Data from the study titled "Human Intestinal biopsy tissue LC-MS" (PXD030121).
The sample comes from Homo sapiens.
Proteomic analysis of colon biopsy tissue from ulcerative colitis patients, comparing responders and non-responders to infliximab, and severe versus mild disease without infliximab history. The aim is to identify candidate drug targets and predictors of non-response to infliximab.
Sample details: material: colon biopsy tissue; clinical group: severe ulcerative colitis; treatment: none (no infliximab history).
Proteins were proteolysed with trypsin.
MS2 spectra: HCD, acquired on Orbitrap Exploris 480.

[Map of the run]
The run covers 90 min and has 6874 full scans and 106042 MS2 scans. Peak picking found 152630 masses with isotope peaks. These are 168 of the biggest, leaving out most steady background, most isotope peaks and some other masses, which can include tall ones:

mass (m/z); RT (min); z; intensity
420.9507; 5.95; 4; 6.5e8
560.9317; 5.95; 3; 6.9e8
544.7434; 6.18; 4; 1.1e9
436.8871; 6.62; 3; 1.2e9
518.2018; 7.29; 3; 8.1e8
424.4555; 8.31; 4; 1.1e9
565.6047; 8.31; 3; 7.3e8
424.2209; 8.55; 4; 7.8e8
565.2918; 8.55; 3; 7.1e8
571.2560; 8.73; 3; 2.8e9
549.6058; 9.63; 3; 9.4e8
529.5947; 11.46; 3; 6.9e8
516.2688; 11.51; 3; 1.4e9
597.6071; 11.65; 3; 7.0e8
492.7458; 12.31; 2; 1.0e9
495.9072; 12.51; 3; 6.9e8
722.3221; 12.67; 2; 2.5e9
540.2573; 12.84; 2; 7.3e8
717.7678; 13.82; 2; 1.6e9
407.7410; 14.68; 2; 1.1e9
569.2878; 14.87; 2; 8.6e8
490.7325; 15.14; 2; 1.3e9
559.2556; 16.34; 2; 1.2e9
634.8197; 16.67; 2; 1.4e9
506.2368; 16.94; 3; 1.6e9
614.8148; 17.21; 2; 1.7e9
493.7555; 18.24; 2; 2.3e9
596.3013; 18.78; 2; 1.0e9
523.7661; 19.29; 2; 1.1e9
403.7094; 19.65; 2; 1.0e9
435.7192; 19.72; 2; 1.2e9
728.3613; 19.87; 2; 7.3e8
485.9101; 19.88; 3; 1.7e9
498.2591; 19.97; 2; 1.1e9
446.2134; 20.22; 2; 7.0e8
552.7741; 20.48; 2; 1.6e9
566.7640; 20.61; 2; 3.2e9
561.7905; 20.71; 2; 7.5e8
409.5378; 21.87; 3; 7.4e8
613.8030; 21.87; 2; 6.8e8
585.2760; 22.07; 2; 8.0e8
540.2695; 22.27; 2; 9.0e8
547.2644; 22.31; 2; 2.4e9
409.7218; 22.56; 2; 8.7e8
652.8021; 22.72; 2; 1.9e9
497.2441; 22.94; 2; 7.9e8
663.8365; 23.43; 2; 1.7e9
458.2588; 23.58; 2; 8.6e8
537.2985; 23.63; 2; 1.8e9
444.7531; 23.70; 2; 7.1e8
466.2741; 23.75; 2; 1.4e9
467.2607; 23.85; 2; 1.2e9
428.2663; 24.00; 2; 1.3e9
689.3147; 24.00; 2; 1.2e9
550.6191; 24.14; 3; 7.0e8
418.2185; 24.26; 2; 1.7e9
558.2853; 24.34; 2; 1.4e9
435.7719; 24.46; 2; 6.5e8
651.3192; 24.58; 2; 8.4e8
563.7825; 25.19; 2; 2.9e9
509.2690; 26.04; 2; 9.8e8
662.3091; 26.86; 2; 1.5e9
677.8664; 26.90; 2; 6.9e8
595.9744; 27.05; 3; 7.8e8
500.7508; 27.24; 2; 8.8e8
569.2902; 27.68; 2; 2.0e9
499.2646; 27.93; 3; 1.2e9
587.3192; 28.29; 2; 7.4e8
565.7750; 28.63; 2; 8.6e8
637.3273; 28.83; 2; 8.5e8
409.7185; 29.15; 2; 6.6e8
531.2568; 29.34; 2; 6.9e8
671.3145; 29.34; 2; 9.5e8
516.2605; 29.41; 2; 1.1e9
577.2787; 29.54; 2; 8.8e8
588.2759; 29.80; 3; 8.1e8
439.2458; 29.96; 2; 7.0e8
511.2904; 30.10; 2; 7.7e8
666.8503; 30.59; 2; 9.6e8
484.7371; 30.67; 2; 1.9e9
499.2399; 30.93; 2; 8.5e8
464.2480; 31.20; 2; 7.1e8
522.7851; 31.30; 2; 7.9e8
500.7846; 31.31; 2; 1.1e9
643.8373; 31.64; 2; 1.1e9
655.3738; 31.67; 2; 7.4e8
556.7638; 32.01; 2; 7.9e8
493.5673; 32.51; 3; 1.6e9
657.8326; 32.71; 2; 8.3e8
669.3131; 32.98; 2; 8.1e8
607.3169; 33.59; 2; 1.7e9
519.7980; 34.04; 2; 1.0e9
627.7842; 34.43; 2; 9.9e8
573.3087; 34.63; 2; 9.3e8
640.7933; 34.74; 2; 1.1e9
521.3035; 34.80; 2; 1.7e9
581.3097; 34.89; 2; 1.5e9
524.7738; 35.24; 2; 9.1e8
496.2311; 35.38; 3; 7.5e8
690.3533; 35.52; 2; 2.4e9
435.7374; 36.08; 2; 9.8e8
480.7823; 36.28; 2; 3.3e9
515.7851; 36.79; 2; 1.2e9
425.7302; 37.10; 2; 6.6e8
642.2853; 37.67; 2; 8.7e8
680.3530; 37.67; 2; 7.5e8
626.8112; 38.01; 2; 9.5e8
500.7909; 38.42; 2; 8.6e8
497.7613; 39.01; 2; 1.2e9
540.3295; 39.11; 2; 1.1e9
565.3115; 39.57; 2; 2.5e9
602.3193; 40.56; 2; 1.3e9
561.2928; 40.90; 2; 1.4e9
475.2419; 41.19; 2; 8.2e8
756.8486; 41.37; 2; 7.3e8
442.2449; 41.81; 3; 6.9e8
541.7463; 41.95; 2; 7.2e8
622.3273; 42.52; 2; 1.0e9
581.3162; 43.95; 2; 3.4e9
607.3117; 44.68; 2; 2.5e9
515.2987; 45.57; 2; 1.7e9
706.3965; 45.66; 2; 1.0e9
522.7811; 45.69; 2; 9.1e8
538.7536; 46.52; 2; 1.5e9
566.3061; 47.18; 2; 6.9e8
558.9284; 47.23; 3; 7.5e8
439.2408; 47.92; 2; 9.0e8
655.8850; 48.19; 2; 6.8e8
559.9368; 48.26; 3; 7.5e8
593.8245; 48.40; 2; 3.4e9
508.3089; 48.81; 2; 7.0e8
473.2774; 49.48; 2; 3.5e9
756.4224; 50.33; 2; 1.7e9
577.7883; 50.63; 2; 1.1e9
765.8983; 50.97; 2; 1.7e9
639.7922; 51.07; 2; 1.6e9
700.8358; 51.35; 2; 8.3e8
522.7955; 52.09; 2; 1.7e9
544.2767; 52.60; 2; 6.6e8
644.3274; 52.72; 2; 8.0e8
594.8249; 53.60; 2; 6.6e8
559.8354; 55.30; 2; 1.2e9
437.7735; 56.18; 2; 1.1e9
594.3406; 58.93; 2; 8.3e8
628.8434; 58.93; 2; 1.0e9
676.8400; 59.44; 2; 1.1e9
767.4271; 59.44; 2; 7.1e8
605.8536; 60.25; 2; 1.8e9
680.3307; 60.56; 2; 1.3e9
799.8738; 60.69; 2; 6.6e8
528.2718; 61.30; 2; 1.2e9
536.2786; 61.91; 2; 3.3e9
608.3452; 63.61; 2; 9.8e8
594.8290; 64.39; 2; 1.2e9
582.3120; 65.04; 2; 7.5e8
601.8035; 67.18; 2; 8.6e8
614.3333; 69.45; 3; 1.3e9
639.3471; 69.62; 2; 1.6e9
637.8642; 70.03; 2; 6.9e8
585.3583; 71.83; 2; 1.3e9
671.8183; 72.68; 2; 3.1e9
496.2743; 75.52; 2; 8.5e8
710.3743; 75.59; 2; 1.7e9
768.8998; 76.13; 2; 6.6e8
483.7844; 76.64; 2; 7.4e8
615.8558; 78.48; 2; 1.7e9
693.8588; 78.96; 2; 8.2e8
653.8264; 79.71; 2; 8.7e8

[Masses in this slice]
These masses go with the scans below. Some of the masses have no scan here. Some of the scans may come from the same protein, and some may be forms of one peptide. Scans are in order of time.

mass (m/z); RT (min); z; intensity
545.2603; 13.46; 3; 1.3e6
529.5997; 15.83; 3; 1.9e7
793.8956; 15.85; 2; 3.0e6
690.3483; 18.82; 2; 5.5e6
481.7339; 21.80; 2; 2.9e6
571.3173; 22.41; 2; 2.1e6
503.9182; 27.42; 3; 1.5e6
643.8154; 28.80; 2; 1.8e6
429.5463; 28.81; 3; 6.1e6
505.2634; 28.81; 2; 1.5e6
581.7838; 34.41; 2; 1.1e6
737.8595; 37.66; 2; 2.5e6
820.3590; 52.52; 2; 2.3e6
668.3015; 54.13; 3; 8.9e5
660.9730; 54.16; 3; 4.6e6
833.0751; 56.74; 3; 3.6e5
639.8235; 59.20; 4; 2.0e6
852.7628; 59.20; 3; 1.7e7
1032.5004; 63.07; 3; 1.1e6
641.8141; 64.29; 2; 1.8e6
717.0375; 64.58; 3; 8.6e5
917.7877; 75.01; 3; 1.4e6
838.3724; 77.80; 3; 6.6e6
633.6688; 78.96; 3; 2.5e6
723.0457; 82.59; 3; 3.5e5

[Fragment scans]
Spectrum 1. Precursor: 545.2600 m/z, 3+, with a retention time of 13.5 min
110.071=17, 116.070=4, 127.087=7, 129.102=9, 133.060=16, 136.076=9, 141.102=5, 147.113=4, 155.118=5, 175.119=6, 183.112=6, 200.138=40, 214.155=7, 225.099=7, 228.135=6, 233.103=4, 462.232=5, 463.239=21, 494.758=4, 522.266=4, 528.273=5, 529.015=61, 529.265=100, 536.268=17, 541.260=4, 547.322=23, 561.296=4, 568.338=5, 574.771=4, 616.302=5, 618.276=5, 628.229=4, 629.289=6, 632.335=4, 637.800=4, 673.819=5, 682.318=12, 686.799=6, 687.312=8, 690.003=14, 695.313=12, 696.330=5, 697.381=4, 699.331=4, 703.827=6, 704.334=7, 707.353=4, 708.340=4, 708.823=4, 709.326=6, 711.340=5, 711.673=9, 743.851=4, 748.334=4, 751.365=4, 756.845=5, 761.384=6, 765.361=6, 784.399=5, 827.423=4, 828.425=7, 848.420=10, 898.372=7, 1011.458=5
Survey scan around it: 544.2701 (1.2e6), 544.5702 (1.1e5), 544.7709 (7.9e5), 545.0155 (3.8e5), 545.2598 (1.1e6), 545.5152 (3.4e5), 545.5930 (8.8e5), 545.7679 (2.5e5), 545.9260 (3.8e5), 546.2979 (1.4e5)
Leading candidate: NIK[Carbamyl]SHLGNVHDQDN
Reliability: about even, 40%
Source protein: PEST proteolytic signal-containing nuclear protein (PCNP, Q8WW12), if the peptide is right
Fragment assignments:
133.06  y1
628.23  y5
898.37  y8
1011.46  y9
618.28  y11++
703.83  y12++
228.14  b2
751.37  b13++
695.31  y12-NH3++
200.14  a2
110.07  imm. H
704.33  y12++ 13C

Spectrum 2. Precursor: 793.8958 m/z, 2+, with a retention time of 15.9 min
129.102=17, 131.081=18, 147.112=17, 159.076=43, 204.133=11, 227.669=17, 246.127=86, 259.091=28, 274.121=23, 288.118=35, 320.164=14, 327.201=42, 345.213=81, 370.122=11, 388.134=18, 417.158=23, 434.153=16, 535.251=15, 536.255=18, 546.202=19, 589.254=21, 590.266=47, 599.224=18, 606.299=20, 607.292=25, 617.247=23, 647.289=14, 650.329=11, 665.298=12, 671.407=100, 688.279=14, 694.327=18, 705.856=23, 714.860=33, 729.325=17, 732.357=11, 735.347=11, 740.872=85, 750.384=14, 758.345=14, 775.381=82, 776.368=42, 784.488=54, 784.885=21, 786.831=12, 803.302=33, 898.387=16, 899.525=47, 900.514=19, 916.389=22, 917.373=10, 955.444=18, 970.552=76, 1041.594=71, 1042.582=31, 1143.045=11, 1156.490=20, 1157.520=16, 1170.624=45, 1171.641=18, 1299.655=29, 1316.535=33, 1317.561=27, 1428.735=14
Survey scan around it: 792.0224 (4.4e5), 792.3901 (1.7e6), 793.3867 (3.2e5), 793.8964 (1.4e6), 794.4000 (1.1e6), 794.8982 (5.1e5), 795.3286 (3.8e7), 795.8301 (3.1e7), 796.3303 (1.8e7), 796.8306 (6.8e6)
Leading candidate: SAEEEAADLPTKPTK
Reliability: almost certain, 99%
Source protein: PEST proteolytic signal-containing nuclear protein (PCNP, Q8WW12)
Fragment assignments:
147.11  y1
345.21  y3
671.41  y6
784.49  y7
899.53  y8
970.55  y9
1041.59  y10
1170.62  y11
1299.66  y12
1428.74  y13
714.86  y13++
750.38  y14++
159.08  b2
288.12  b3
417.16  b4
546.20  b5
617.25  b6
688.28  b7
803.30  b8
916.39  b9
129.10  y1-H2O
327.20  y3-H2O
705.86  y13-H2O++
599.22  b6-H2O
898.39  b9-H2O
131.08  a2
784.89  prec-H2O++
259.09  internal-EE
370.12  internal-EEE-H2O
388.13  internal-EEE

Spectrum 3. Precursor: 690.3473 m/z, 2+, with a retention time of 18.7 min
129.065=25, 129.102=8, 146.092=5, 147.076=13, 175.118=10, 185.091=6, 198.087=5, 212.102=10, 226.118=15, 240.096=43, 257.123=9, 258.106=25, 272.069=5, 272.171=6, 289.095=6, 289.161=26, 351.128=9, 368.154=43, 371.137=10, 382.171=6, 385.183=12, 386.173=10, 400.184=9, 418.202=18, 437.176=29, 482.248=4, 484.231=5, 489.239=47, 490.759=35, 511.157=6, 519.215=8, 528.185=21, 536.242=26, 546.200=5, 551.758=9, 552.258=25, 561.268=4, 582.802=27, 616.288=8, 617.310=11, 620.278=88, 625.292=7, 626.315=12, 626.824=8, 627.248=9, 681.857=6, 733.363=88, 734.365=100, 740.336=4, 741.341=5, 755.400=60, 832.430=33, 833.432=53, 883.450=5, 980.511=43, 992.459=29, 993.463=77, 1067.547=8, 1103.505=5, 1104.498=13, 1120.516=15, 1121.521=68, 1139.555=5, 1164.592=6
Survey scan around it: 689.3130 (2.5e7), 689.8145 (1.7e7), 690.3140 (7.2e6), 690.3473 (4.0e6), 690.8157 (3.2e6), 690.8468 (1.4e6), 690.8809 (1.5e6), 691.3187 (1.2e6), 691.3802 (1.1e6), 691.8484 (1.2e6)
Leading candidate: AGSPSPQPSGELPR
Reliability: almost certain, 99%
Source protein: Rho GTPase-activating protein 45 (ARHGAP45, Q92619)
Fragment assignments:
175.12  y1
272.17  y2
755.40  y7
883.45  y8
980.51  y9
490.76  y9++
1067.55  y10
1164.59  y11
582.80  y11++
626.32  y12++
129.07  b2
400.18  b5
625.29  b7
482.25  y9-NH3++
617.31  y12-H2O++
198.09  b3-H2O
382.17  b5-H2O
Looks chimeric with: EQQC[Carbamidomethyl]VIMAENR (2+), giving b2 258.11, y2 289.16, y3 418.20, y4 489.24, y5 620.28, y6 733.36, y7 832.43, y8 992.46, y9 1120.52

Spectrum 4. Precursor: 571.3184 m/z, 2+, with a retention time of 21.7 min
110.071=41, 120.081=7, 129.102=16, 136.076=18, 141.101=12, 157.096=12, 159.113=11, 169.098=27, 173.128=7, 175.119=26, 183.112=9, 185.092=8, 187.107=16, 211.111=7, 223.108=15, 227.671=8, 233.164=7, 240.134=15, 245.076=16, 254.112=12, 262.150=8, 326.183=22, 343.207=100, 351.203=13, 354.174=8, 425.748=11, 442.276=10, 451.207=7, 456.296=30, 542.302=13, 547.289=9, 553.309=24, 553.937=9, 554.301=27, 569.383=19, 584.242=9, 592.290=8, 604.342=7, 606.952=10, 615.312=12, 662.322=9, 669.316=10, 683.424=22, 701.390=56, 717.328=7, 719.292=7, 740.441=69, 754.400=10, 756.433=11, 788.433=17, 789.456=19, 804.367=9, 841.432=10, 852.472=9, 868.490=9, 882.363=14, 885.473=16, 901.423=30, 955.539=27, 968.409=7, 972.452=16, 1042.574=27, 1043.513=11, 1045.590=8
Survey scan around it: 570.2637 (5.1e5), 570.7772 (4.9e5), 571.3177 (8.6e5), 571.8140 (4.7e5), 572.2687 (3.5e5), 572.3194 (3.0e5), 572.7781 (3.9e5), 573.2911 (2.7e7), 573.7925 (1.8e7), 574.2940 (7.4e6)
Leading candidate: VSSQGNLIPAR
Reliability: almost certain, 99%
Source protein: Disintegrin and metalloproteinase domain-containing protein 9 (ADAM9, Q13443)
Fragment assignments:
175.12  y1
343.21  y3
456.30  y4
569.38  y5
683.42  y6
740.44  y7
868.49  y8
955.54  y9
1042.57  y10
187.11  b2
326.18  y3-NH3
169.10  b2-H2O
669.32  b7-NH3
159.11  a2

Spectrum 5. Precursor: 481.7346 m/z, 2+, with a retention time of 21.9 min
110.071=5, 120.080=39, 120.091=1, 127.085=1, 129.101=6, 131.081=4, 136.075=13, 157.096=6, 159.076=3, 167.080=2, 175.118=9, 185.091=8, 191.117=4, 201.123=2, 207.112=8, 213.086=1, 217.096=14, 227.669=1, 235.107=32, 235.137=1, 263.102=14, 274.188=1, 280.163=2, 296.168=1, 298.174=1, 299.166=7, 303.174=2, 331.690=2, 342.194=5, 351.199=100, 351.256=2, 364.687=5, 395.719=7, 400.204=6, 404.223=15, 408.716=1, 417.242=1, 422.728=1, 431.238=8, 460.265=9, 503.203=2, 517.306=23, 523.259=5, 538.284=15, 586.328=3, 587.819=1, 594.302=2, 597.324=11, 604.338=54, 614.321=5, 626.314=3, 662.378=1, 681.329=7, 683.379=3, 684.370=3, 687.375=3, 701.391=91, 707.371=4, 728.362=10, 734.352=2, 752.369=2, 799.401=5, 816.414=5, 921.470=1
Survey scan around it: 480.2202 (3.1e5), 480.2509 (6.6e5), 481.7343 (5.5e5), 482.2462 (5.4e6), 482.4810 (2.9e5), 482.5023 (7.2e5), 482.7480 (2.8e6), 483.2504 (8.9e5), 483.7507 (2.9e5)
Leading candidate: YAMHWVR
Reliability: almost certain, 99%
Source protein: Immunoglobulin heavy variable 3-64D (IGHV3-64D, A0A0J9YX35) (or a close relative)
Fragment assignments:
175.12  y1
274.19  y2
460.27  y3
597.32  y4
299.17  y4++
728.36  y5
364.69  y5++
799.40  y6
400.20  y6++
235.11  b2
503.20  b4
217.10  b2-H2O
207.11  a2
110.07  imm. H
136.08  imm. Y

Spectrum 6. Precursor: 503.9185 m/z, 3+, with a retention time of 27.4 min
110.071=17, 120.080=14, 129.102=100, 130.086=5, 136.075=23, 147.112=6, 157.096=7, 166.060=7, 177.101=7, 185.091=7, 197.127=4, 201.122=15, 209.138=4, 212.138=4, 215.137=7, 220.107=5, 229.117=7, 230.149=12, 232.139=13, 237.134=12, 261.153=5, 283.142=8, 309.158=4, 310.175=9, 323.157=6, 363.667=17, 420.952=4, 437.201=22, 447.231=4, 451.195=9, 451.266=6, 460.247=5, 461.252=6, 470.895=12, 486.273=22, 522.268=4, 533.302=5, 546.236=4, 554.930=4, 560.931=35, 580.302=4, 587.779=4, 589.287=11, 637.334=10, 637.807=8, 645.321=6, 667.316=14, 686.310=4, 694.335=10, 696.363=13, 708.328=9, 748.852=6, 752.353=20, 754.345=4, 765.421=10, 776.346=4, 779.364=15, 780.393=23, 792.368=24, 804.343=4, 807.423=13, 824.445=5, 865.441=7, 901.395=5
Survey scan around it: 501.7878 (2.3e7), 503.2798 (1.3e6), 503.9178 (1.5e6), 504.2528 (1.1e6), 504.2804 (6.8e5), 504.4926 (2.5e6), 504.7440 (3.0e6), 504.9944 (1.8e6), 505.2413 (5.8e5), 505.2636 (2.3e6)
Leading candidate: VHVDGHLYELDGR
Reliability: almost certain, 99%
Source protein: Ubiquitin carboxyl-terminal hydrolase isozyme L3 (UCHL3, P15374)
Fragment assignments:
232.14  y2
460.25  y4
589.29  y5
752.35  y6
865.44  y7
587.78  y10++
470.90  y12+++
237.13  b2
645.32  b6
323.16  b6++
209.14  a2
110.07  imm. H
136.08  imm. Y

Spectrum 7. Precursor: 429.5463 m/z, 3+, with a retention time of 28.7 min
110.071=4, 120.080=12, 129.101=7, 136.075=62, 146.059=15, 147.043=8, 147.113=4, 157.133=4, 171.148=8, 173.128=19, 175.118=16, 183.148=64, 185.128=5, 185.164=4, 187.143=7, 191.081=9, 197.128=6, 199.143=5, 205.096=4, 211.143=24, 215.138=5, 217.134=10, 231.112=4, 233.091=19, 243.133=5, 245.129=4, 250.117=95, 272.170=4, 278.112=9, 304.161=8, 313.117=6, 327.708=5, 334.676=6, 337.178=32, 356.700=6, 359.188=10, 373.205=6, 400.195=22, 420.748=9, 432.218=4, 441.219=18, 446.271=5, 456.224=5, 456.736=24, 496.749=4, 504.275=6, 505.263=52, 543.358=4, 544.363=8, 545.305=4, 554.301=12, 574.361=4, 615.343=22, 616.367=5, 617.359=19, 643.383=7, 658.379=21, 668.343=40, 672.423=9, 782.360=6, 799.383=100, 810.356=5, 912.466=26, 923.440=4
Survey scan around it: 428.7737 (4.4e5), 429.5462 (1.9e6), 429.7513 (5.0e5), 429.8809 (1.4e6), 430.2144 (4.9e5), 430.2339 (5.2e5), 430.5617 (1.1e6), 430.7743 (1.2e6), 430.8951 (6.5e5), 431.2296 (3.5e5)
Leading candidate: NYPIMNLHER
Reliability: almost certain, 99%
Source protein: Ethanolamine-phosphate cytidylyltransferase (PCYT2, Q99447)
Fragment assignments:
175.12  y1
304.16  y2
441.22  y3
554.30  y4
668.34  y5
334.68  y5++
799.38  y6
400.20  y6++
912.47  y7
456.74  y7++
505.26  y8++
337.18  y8+++
278.11  b2
782.36  y6-NH3
496.75  y8-NH3++
250.12  a2
183.15  internal-PI-CO
211.14  internal-PI
217.13  internal-IM-CO
245.13  internal-IM
456.22  internal-PIMN
110.07  imm. H
136.08  imm. Y

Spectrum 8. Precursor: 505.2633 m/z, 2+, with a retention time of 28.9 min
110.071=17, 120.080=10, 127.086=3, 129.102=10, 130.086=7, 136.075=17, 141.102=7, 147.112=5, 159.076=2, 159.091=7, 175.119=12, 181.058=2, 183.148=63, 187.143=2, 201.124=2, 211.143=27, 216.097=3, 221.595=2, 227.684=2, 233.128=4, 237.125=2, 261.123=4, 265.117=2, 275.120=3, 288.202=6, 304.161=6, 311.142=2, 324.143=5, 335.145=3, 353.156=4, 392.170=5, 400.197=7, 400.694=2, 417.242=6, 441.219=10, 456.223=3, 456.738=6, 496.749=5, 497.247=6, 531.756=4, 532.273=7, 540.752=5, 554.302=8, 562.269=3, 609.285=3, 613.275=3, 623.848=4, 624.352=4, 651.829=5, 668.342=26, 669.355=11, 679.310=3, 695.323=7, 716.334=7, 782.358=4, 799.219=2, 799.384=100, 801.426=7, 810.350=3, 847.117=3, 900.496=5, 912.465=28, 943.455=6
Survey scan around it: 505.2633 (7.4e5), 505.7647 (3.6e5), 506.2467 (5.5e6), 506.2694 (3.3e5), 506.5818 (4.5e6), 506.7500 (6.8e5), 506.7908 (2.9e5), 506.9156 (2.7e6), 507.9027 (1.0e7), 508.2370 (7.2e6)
Against scan 7, this peptide measures about 277.11 Da lighter. The two peak together, so the shorter may have broken off the longer in the ion source. Shared peaks include scan 7's y2, y3, y4, y5, y6, y6++, y7 and y7++.
Leading candidate: PIMNLHER
Reliability: almost certain, 99%
Source protein: Ethanolamine-phosphate cytidylyltransferase (PCYT2, Q99447)
Fragment assignments:
175.12  y1
304.16  y2
441.22  y3
554.30  y4
668.34  y5
799.38  y6
400.20  y6++
912.47  y7
456.74  y7++
211.14  b2
456.22  b4
782.36  y6-NH3
183.15  a2
496.75  prec-NH3++
110.07  imm. H

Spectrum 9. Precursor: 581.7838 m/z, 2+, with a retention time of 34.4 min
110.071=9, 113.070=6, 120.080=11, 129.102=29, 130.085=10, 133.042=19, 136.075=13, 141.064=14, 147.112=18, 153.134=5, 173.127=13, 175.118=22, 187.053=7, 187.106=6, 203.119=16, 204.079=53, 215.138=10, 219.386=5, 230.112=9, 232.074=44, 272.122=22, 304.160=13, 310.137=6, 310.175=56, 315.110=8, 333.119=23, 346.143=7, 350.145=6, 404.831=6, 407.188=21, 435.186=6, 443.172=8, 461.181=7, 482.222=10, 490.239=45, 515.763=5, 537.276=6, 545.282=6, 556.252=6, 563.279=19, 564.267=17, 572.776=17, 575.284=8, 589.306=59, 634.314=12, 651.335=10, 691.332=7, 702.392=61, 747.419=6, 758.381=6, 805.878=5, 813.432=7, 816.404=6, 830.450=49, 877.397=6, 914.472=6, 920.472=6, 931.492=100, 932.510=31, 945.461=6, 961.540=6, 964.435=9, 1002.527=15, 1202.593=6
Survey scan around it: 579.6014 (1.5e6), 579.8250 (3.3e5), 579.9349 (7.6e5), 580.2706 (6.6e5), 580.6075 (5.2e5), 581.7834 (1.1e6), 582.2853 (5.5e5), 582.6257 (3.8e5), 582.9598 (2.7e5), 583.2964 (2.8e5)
Leading candidate: C[Carbamidomethyl]ATQLVWER
Reliability: almost certain, 99%
Source protein: Serine racemase (SRR, Q9GZT4)
Fragment assignments:
175.12  y1
304.16  y2
490.24  y3
589.31  y4
702.39  y5
830.45  y6
931.49  y7
1002.53  y8
232.07  b2
333.12  b3
461.18  b4
813.43  y6-NH3
914.47  y7-NH3
315.11  b3-H2O
443.17  b4-H2O
556.25  b5-H2O
133.04  a1
204.08  a2
572.78  prec-H2O++
230.11  internal-TQ

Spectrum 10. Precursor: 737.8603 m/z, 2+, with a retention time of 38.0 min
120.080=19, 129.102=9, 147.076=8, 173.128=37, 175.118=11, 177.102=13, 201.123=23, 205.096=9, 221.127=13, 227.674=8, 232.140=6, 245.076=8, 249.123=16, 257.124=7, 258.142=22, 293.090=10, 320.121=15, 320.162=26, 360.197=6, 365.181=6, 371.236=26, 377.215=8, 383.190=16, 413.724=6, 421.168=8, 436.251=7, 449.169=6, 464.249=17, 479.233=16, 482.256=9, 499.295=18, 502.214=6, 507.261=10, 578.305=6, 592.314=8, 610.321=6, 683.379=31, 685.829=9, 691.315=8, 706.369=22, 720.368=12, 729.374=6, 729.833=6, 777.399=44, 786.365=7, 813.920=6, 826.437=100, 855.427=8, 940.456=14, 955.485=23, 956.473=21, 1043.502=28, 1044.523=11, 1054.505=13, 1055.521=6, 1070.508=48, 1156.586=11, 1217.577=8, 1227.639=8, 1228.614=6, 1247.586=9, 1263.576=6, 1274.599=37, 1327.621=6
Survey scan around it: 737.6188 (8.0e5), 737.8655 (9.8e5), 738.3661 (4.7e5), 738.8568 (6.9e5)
Leading candidate: SLGFDEPTEQPVR
Reliability: almost certain, 99%
Source protein: Jupiter microtubule associated homolog 1 (JPT1, Q9UK76)
Fragment assignments:
175.12  y1
371.24  y3
499.30  y4
826.44  y7
413.72  y7++
955.49  y8
1070.51  y9
1217.58  y10
1274.60  y11
201.12  b2
258.14  b3
610.32  y5-H2O
685.83  y12-NH3++
173.13  a2
177.10  internal-GF-CO
205.10  internal-GF
245.08  internal-DE
320.12  internal-GFD
120.08  imm. F

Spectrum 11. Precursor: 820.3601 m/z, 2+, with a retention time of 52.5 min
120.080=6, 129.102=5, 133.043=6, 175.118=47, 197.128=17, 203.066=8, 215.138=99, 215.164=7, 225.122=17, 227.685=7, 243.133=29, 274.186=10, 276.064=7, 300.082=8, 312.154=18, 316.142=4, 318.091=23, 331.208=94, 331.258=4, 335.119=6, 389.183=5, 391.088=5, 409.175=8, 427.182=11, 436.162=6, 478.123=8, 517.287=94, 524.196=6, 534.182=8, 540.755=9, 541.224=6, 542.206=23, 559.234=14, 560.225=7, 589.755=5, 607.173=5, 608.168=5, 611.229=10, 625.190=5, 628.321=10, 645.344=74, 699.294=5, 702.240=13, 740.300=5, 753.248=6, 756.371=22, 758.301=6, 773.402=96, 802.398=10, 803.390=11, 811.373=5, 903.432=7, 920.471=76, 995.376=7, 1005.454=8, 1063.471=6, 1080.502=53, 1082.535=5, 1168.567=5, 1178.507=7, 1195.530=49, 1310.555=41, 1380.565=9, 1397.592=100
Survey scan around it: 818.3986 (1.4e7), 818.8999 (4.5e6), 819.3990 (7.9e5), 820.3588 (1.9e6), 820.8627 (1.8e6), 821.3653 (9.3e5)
Leading candidate: ELSDDC[Carbamidomethyl]FQQWGVR
Reliability: almost certain, 99%
Source protein: Lysosomal Pro-X carboxypeptidase (PRCP, P42785)
Fragment assignments:
175.12  y1
274.19  y2
331.21  y3
517.29  y4
645.34  y5
773.40  y6
920.47  y7
1080.50  y8
540.76  y8++
1195.53  y9
1310.56  y10
1397.59  y11
699.29  y11++
243.13  b2
995.38  b8
628.32  y5-NH3
756.37  y6-NH3
1063.47  y8-NH3
1178.51  y9-NH3
589.76  y9-NH3++
1380.57  y11-NH3
225.12  b2-H2O
312.15  b3-H2O
427.18  b4-H2O
542.21  b5-H2O
702.24  b6-H2O
215.14  a2
203.07  internal-SD
276.06  internal-DC[Carbamidomethyl]
300.08  internal-SDD-H2O
318.09  internal-SDD
391.09  internal-DDC[Carbamidomethyl]
436.16  internal-C[Carbamidomethyl]FQ
478.12  internal-SDDC[Carbamidomethyl]
120.08  imm. F
133.04  imm. C(cam)

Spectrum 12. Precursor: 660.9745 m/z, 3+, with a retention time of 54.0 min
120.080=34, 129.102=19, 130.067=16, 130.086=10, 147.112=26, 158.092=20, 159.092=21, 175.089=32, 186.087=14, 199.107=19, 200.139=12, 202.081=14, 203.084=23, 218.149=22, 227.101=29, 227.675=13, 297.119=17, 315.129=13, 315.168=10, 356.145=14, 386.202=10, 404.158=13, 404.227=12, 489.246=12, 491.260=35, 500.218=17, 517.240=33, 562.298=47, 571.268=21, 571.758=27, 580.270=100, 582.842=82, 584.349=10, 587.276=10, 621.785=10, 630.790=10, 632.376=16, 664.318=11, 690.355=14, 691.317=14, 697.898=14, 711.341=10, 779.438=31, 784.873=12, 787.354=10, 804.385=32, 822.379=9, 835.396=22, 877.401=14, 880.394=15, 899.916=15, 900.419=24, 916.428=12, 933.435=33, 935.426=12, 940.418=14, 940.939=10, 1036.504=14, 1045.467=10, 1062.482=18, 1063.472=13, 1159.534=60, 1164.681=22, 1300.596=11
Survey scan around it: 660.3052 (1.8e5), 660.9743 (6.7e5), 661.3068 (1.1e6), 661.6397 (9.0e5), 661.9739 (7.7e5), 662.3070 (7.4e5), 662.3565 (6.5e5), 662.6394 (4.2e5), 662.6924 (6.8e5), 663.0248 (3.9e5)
Leading candidate: MASNIFGTPEENQASWAK
Reliability: almost certain, 99%
Source protein: Jupiter microtubule associated homolog 1 (JPT1, Q9UK76)
Fragment assignments:
147.11  y1
218.15  y2
404.23  y3
491.26  y4
562.30  y5
690.36  y6
933.44  y8
1062.48  y9
1159.53  y10
580.27  y10++
630.79  y11++
203.08  b2
404.16  b4
517.24  b5
664.32  b6
822.38  b8
129.10  y1-H2O
130.09  y1-NH3
200.14  y2-H2O
571.27  y10-H2O++
571.76  y10-NH3++
621.79  y11-H2O++
500.22  b5-NH3
175.09  a2
489.25  a5
199.11  internal-TP
202.08  internal-SN
227.10  internal-PE
315.17  internal-SNI
356.15  internal-PEE
386.20  internal-ASNI
120.08  imm. F
159.09  imm. W

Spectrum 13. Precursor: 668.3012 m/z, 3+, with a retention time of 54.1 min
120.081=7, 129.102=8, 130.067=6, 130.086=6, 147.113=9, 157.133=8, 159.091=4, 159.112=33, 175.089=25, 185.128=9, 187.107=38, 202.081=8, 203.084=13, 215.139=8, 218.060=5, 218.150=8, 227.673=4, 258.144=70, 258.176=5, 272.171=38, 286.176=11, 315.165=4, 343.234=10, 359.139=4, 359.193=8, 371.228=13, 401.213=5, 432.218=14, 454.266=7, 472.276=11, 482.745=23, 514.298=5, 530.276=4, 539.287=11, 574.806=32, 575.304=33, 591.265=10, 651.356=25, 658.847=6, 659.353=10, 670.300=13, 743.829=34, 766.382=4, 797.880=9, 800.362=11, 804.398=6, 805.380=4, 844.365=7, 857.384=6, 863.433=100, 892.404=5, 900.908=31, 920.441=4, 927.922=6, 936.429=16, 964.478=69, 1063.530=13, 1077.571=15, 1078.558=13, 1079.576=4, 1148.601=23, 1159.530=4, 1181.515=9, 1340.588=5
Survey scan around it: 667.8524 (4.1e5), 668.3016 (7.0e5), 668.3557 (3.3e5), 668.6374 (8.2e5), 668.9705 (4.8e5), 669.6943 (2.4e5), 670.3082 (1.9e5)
Against scan 12, the neutral mass is about 21.98 Da heavier. Recurring here: that scan's b2, y1 and y2. Moved by the same mass, divided by the ion's charge: scan 12's y10 to 1181.52, y10++ to 591.27.
Leading candidate: MASNIFGTPEENQASWAK with a sodium ion in place of a proton (+21.982 Da) (unlocalised)
Reliability: highly likely, 90%
Source protein: Jupiter microtubule associated homolog 1 (JPT1, Q9UK76)
Fragment assignments:
147.11  y1
218.15  y2
804.40  y7
1181.52  y10
591.27  y10++
670.30  y12++
743.83  y13++
857.38  y15++
900.91  y16++
936.43  y17++
203.08  b2
129.10  y1-H2O
130.09  y1-NH3
892.40  y16-NH3++
927.92  y17-NH3++
175.09  a2
315.17  internal-SNI
120.08  imm. F
159.09  imm. W

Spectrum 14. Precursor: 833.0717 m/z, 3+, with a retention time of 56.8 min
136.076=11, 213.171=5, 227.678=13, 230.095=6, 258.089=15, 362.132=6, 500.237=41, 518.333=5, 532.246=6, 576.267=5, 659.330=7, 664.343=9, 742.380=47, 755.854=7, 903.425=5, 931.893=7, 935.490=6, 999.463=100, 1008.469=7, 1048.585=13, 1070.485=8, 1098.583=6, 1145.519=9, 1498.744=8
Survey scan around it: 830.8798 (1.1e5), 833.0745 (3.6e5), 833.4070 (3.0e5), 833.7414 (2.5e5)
Leading candidate: VEANLHGLTLYDTAPC[Carbamidomethyl]PINNER
Reliability: highly likely, 90%
Source protein: DNA damage-regulated autophagy modulator protein 2 (DRAM2, Q6UX65)
Fragment assignments:
532.25  y4
742.38  y6
999.46  y8
500.24  y8++
664.34  b6
935.49  b9
1048.59  b10
1498.74  b14
230.10  internal-PC[Carbamidomethyl]-CO
258.09  internal-PC[Carbamidomethyl]
136.08  imm. Y

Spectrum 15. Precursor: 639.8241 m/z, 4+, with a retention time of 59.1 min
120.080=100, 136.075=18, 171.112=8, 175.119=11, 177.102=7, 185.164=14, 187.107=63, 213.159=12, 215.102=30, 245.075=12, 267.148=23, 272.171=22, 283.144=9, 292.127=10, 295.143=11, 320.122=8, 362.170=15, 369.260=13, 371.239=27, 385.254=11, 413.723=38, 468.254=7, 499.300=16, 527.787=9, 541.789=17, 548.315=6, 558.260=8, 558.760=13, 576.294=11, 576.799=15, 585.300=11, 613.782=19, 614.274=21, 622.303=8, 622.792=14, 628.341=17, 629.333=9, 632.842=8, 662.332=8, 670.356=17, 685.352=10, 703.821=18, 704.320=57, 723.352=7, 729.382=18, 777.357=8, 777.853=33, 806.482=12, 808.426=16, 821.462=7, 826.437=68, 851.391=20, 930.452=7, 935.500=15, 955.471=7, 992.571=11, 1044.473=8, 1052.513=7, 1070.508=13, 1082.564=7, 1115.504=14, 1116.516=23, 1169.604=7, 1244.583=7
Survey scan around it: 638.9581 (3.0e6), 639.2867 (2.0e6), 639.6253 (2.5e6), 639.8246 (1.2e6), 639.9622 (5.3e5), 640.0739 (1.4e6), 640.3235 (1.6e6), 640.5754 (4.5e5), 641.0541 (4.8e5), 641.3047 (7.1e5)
Compared with scan 10, this peptide measures about 1081.56 Da heavier. The peaks in common include scan 10's y1, y3, y4, y7, y7++, y8 and y9.
Leading candidate: VLRPPGGGSNFSLGFDEPTEQPVR
Reliability: almost certain, 99%
Source protein: Jupiter microtubule associated homolog 1 (JPT1, Q9UK76)
Fragment assignments:
175.12  y1
371.24  y3
499.30  y4
628.34  y5
729.38  y6
826.44  y7
413.72  y7++
955.47  y8
1070.51  y9
213.16  b2
369.26  b3
821.46  b9
935.50  b10
468.25  b10++
1082.56  b11
541.79  b11++
1169.60  b12
585.30  b12++
670.36  b14++
808.43  y7-H2O
576.29  b12-H2O++
576.80  b12-NH3++
632.84  b13-H2O++
185.16  a2
171.11  internal-LG
245.08  internal-DE
320.12  internal-GFD
120.08  imm. F
Looks chimeric with: DVFFYQADDEHYIPR (3+), giving b2 215.10, y2 272.17, b3 362.17, y3 385.25, y4 548.32, y8 1044.47, y9 1115.50

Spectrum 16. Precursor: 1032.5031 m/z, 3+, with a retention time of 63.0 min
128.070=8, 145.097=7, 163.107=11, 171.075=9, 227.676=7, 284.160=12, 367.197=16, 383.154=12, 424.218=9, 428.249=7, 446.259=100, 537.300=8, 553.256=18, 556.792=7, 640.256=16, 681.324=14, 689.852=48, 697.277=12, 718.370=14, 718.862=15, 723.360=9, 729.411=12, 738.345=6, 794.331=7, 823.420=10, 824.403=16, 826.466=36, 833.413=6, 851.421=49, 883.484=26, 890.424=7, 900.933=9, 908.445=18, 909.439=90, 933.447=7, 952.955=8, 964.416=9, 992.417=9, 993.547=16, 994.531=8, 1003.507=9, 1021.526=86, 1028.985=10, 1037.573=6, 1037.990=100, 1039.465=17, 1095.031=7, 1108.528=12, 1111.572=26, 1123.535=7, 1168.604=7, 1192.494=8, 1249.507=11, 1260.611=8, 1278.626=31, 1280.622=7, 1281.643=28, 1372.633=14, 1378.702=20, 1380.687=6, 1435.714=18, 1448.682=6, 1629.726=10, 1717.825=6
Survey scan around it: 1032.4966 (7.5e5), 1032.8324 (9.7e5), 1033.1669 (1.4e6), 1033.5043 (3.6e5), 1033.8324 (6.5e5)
Leading candidate: GIP[Oxidation]GPVGEQGLP[Oxidation]GSP[Oxidation]GPDGPP[Oxidation]GPMGP[Oxidation]P[Oxidation]GLP[Oxidation]GLK
Reliability: about even, 40%
Source protein: Collagen alpha-1(V) chain (COL5A1, P20908), if the peptide is right
Fragment assignments:
826.47  y8
883.48  y9
1111.57  y11
1168.60  y12
1281.64  y13
1378.70  y14
689.85  y14++
1435.71  y15
718.37  y15++
824.40  y17++
909.44  y19++
952.96  y20++
1037.99  y22++
284.16  b3
537.30  b6
723.36  b8
851.42  b9
908.45  b10
1021.53  b11
1278.63  b14
1448.68  b16
900.93  y19-NH3++
1028.99  y22-H2O++
833.41  b9-H2O
890.42  b10-H2O
1003.51  b11-H2O
1260.61  b14-H2O
171.08  internal-P[Oxidation]G
367.20  internal-P[Oxidation]GPV
383.15  internal-P[Oxidation]GPD
424.22  internal-P[Oxidation]GPVG
553.26  internal-P[Oxidation]GPVGE

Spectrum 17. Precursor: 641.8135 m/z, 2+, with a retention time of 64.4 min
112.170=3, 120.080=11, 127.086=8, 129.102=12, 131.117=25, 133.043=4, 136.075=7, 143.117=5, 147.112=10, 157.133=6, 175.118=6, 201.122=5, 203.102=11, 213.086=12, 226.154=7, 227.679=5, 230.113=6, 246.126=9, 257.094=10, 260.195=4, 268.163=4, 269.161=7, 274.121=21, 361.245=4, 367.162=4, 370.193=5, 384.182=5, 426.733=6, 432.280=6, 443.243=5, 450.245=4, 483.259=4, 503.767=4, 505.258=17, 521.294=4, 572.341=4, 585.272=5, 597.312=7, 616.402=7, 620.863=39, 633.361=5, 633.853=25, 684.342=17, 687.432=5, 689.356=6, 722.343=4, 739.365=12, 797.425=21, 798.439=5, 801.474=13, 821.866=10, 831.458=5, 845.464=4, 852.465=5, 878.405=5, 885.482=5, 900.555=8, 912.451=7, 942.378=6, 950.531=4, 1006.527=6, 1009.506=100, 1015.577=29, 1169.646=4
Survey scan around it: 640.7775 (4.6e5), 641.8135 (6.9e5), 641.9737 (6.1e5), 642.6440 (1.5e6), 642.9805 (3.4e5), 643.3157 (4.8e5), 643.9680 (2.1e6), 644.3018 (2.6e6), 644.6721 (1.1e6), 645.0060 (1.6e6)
Leading candidate: LC[Carbamidomethyl]PDISFFQR
Reliability: almost certain, 99%
Source protein: TBC1 domain family member 13 (TBC1D13, Q9NVG8)
Fragment assignments:
175.12  y1
450.25  y3
597.31  y4
684.34  y5
797.43  y6
912.45  y7
1009.51  y8
505.26  y8++
585.27  y9++
274.12  b2
246.13  a2
120.08  imm. F
133.04  imm. C(cam)

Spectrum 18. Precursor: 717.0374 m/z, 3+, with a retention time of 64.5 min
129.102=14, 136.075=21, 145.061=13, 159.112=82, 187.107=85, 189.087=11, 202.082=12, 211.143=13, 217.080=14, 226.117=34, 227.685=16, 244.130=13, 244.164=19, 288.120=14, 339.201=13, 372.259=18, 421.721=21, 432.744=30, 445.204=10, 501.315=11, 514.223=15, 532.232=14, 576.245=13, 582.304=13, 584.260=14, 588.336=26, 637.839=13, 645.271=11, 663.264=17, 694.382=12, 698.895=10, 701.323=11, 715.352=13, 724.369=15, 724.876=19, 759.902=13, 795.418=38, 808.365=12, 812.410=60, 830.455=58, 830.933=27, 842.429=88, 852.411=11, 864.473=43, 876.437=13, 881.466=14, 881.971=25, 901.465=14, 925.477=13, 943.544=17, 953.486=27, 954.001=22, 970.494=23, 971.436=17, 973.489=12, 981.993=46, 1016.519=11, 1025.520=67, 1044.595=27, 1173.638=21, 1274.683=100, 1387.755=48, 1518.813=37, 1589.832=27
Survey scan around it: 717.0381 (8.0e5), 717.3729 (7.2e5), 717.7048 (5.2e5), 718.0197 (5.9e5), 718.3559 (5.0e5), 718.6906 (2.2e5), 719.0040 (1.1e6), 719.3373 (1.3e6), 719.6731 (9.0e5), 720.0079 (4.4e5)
Leading candidate: VSGGSTAAMITETIIETDKPK
Reliability: almost certain, 99%
Source protein: Coatomer subunit delta (ARCN1, P48444)
Fragment assignments:
244.16  y2
372.26  y3
588.34  y5
830.46  y7
943.54  y8
1044.60  y9
1173.64  y10
1274.68  y11
637.84  y11++
1387.76  y12
694.38  y12++
1518.81  y13
759.90  y13++
1589.83  y14
795.42  y14++
830.93  y15++
881.47  y16++
981.99  y19++
1025.52  y20++
187.11  b2
244.13  b3
953.49  b19++
129.10  y1-H2O
973.49  y19-NH3++
1016.52  y20-H2O++
226.12  b3-H2O
159.11  a2
145.06  internal-SG
189.09  internal-ST
202.08  internal-SGG
217.08  internal-TD
881.97  y16++ 13C

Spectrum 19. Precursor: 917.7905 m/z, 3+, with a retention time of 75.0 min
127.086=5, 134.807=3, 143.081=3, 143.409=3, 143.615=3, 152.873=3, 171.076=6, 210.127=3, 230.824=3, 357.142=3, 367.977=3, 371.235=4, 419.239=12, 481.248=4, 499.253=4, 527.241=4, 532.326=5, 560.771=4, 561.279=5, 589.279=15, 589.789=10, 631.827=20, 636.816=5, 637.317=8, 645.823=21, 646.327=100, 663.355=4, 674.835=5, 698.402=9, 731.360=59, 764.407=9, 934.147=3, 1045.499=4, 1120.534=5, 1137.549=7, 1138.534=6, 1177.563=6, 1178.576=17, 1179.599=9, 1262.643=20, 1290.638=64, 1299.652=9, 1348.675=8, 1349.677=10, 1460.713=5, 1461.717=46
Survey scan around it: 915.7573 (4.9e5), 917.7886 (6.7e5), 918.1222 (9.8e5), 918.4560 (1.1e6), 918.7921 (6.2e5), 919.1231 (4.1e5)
Leading candidate: GP[Oxidation]P[Oxidation]GRPGLP[Oxidation]GADGLP[Oxidation]GPP[Oxidation]GTM[Oxidation]LMLPFR
Reliability: less likely, 15%
Also possible: GP[Oxidation]PGRP[Oxidation]GLP[Oxidation]GADGLP[Oxidation]GP[Oxidation]PGTM[Oxidation]LMLPFR, less likely, 10%; GPP[Oxidation]GRP[Oxidation]GLP[Oxidation]GADGLP[Oxidation]GP[Oxidation]PGTM[Oxidation]LMLPFR, less likely, 10%
Source protein: Collagen alpha-1(V) chain (COL5A1, P20908) (or a close relative), if the peptide is right
Fragment assignments for the first candidate:
419.24  y3
210.13  y3++
532.33  y4
663.36  y5
646.33  y11++
1348.68  y12
674.84  y12++
1461.72  y13
731.36  y13++
171.08  b2
764.41  b8
1120.53  b12
560.77  b12++
1177.56  b13
589.28  b13++
1290.64  b14
645.82  b14++
1460.71  b16
636.82  b14-H2O++
637.32  b14-NH3++
143.08  a2
1262.64  a14
357.14  internal-P[Oxidation]GAD
481.25  internal-P[Oxidation]GRPG
527.24  internal-P[Oxidation]GADGL
1349.68  y12 13C

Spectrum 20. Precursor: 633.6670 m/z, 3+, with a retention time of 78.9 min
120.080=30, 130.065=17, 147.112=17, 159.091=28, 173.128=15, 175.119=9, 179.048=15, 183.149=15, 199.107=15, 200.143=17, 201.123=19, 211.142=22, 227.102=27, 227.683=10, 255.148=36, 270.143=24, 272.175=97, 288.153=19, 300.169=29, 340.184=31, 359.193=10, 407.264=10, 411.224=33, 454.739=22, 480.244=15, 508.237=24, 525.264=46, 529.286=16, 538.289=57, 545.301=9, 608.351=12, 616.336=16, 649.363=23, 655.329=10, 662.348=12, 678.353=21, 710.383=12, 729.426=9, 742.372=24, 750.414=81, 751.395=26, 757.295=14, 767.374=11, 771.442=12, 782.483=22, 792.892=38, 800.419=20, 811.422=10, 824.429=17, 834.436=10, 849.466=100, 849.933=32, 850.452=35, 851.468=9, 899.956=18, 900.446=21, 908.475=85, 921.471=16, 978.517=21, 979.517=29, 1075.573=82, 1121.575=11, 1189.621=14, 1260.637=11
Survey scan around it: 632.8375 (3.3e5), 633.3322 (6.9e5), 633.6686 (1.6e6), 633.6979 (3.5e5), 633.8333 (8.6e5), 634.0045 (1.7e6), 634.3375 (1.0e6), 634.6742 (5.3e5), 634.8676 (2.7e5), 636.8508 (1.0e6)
Leading candidate: WLPLEANPEVTNQFLK
Reliability: almost certain, 99%
Source protein: Ubiquitin carboxyl-terminal hydrolase isozyme L3 (UCHL3, P15374)
Fragment assignments:
147.11  y1
407.26  y3
649.36  y5
750.41  y6
849.47  y7
978.52  y8
1075.57  y9
538.29  y9++
1189.62  y10
1260.64  y11
800.42  y14++
300.17  b2
710.38  b6
824.43  b7
921.47  b8
529.29  y9-H2O++
272.18  a2
173.13  internal-VT-CO
183.15  internal-LP-CO
199.11  internal-PE-CO
201.12  internal-VT
211.14  internal-LP
227.10  internal-PE
340.18  internal-PLE
411.22  internal-PLEA
525.26  internal-PLEAN
120.08  imm. F
159.09  imm. W

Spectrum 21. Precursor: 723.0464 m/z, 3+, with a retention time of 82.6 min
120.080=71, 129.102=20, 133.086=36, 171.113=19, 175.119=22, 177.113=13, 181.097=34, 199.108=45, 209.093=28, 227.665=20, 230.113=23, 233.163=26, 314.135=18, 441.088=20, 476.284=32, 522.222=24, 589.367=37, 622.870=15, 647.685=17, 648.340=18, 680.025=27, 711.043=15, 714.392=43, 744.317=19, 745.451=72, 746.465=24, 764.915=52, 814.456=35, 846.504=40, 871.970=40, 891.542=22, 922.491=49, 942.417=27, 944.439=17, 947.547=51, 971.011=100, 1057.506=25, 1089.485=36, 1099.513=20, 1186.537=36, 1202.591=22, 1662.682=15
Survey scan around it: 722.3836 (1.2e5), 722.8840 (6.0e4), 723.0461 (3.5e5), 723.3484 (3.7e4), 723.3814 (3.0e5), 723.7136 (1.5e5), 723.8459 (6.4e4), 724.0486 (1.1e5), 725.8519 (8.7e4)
Leading candidate: no peptide assigned

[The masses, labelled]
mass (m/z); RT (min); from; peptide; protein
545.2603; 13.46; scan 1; NIK[Carbamyl]SHLGNVHDQDN (only a guess); PCNP, if the peptide is right
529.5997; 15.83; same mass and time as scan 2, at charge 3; SAEEEAADLPTKPTK; PCNP
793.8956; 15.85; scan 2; SAEEEAADLPTKPTK; PCNP
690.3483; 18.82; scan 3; AGSPSPQPSGELPR; ARHGAP45
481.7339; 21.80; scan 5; YAMHWVR; IGHV3-64D (or a close relative)
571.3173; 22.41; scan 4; VSSQGNLIPAR; ADAM9
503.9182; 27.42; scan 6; VHVDGHLYELDGR; UCHL3
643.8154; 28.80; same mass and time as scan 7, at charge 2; NYPIMNLHER; PCYT2
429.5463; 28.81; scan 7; NYPIMNLHER; PCYT2
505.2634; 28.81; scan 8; PIMNLHER; PCYT2
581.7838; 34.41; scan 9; C[Carbamidomethyl]ATQLVWER; SRR
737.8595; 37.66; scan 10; SLGFDEPTEQPVR; JPT1
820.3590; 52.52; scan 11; ELSDDC[Carbamidomethyl]FQQWGVR; PRCP
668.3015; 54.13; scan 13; MASNIFGTPEENQASWAK with a sodium ion in place of a proton (+21.982 Da) (unlocalised); JPT1
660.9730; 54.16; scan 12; MASNIFGTPEENQASWAK; JPT1
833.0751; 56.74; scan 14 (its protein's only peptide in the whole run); VEANLHGLTLYDTAPC[Carbamidomethyl]PINNER; DRAM2 (rests on one peptide)
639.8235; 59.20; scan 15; VLRPPGGGSNFSLGFDEPTEQPVR; JPT1
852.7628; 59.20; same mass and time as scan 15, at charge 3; VLRPPGGGSNFSLGFDEPTEQPVR; JPT1
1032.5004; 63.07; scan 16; GIP[Oxidation]GPVGEQGLP[Oxidation]GSP[Oxidation]GPDGPP[Oxidation]GPMGP[Oxidation]P[Oxidation]GLP[Oxidation]GLK (only a guess); COL5A1, if the peptide is right
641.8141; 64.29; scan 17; LC[Carbamidomethyl]PDISFFQR; TBC1D13
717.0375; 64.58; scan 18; VSGGSTAAMITETIIETDKPK; ARCN1
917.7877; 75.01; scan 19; GP[Oxidation]P[Oxidation]GRPGLP[Oxidation]GADGLP[Oxidation]GPP[Oxidation]GTM[Oxidation]LMLPFR (only a guess); COL5A1 (or a close relative), if the peptide is right
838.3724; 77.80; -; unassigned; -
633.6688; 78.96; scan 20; WLPLEANPEVTNQFLK; UCHL3
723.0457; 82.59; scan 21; unassigned; -

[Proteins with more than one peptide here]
- Scans 6 and 20: 2 peptides of Ubiquitin carboxyl-terminal hydrolase isozyme L3 (UCHL3, P15374). These scans cover residues 6-21 and 174-186 of its 230 residues.
- Scans 7 and 8: 2 peptides of Ethanolamine-phosphate cytidylyltransferase (PCYT2, Q99447). These scans cover residues 262-271 of its 389 residues.
- Scans 10, 12, 13 and 15: 3 peptides of Jupiter microtubule associated homolog 1 (JPT1, Q9UK76). These scans cover residues 20-43 and 47-64 of its 154 residues.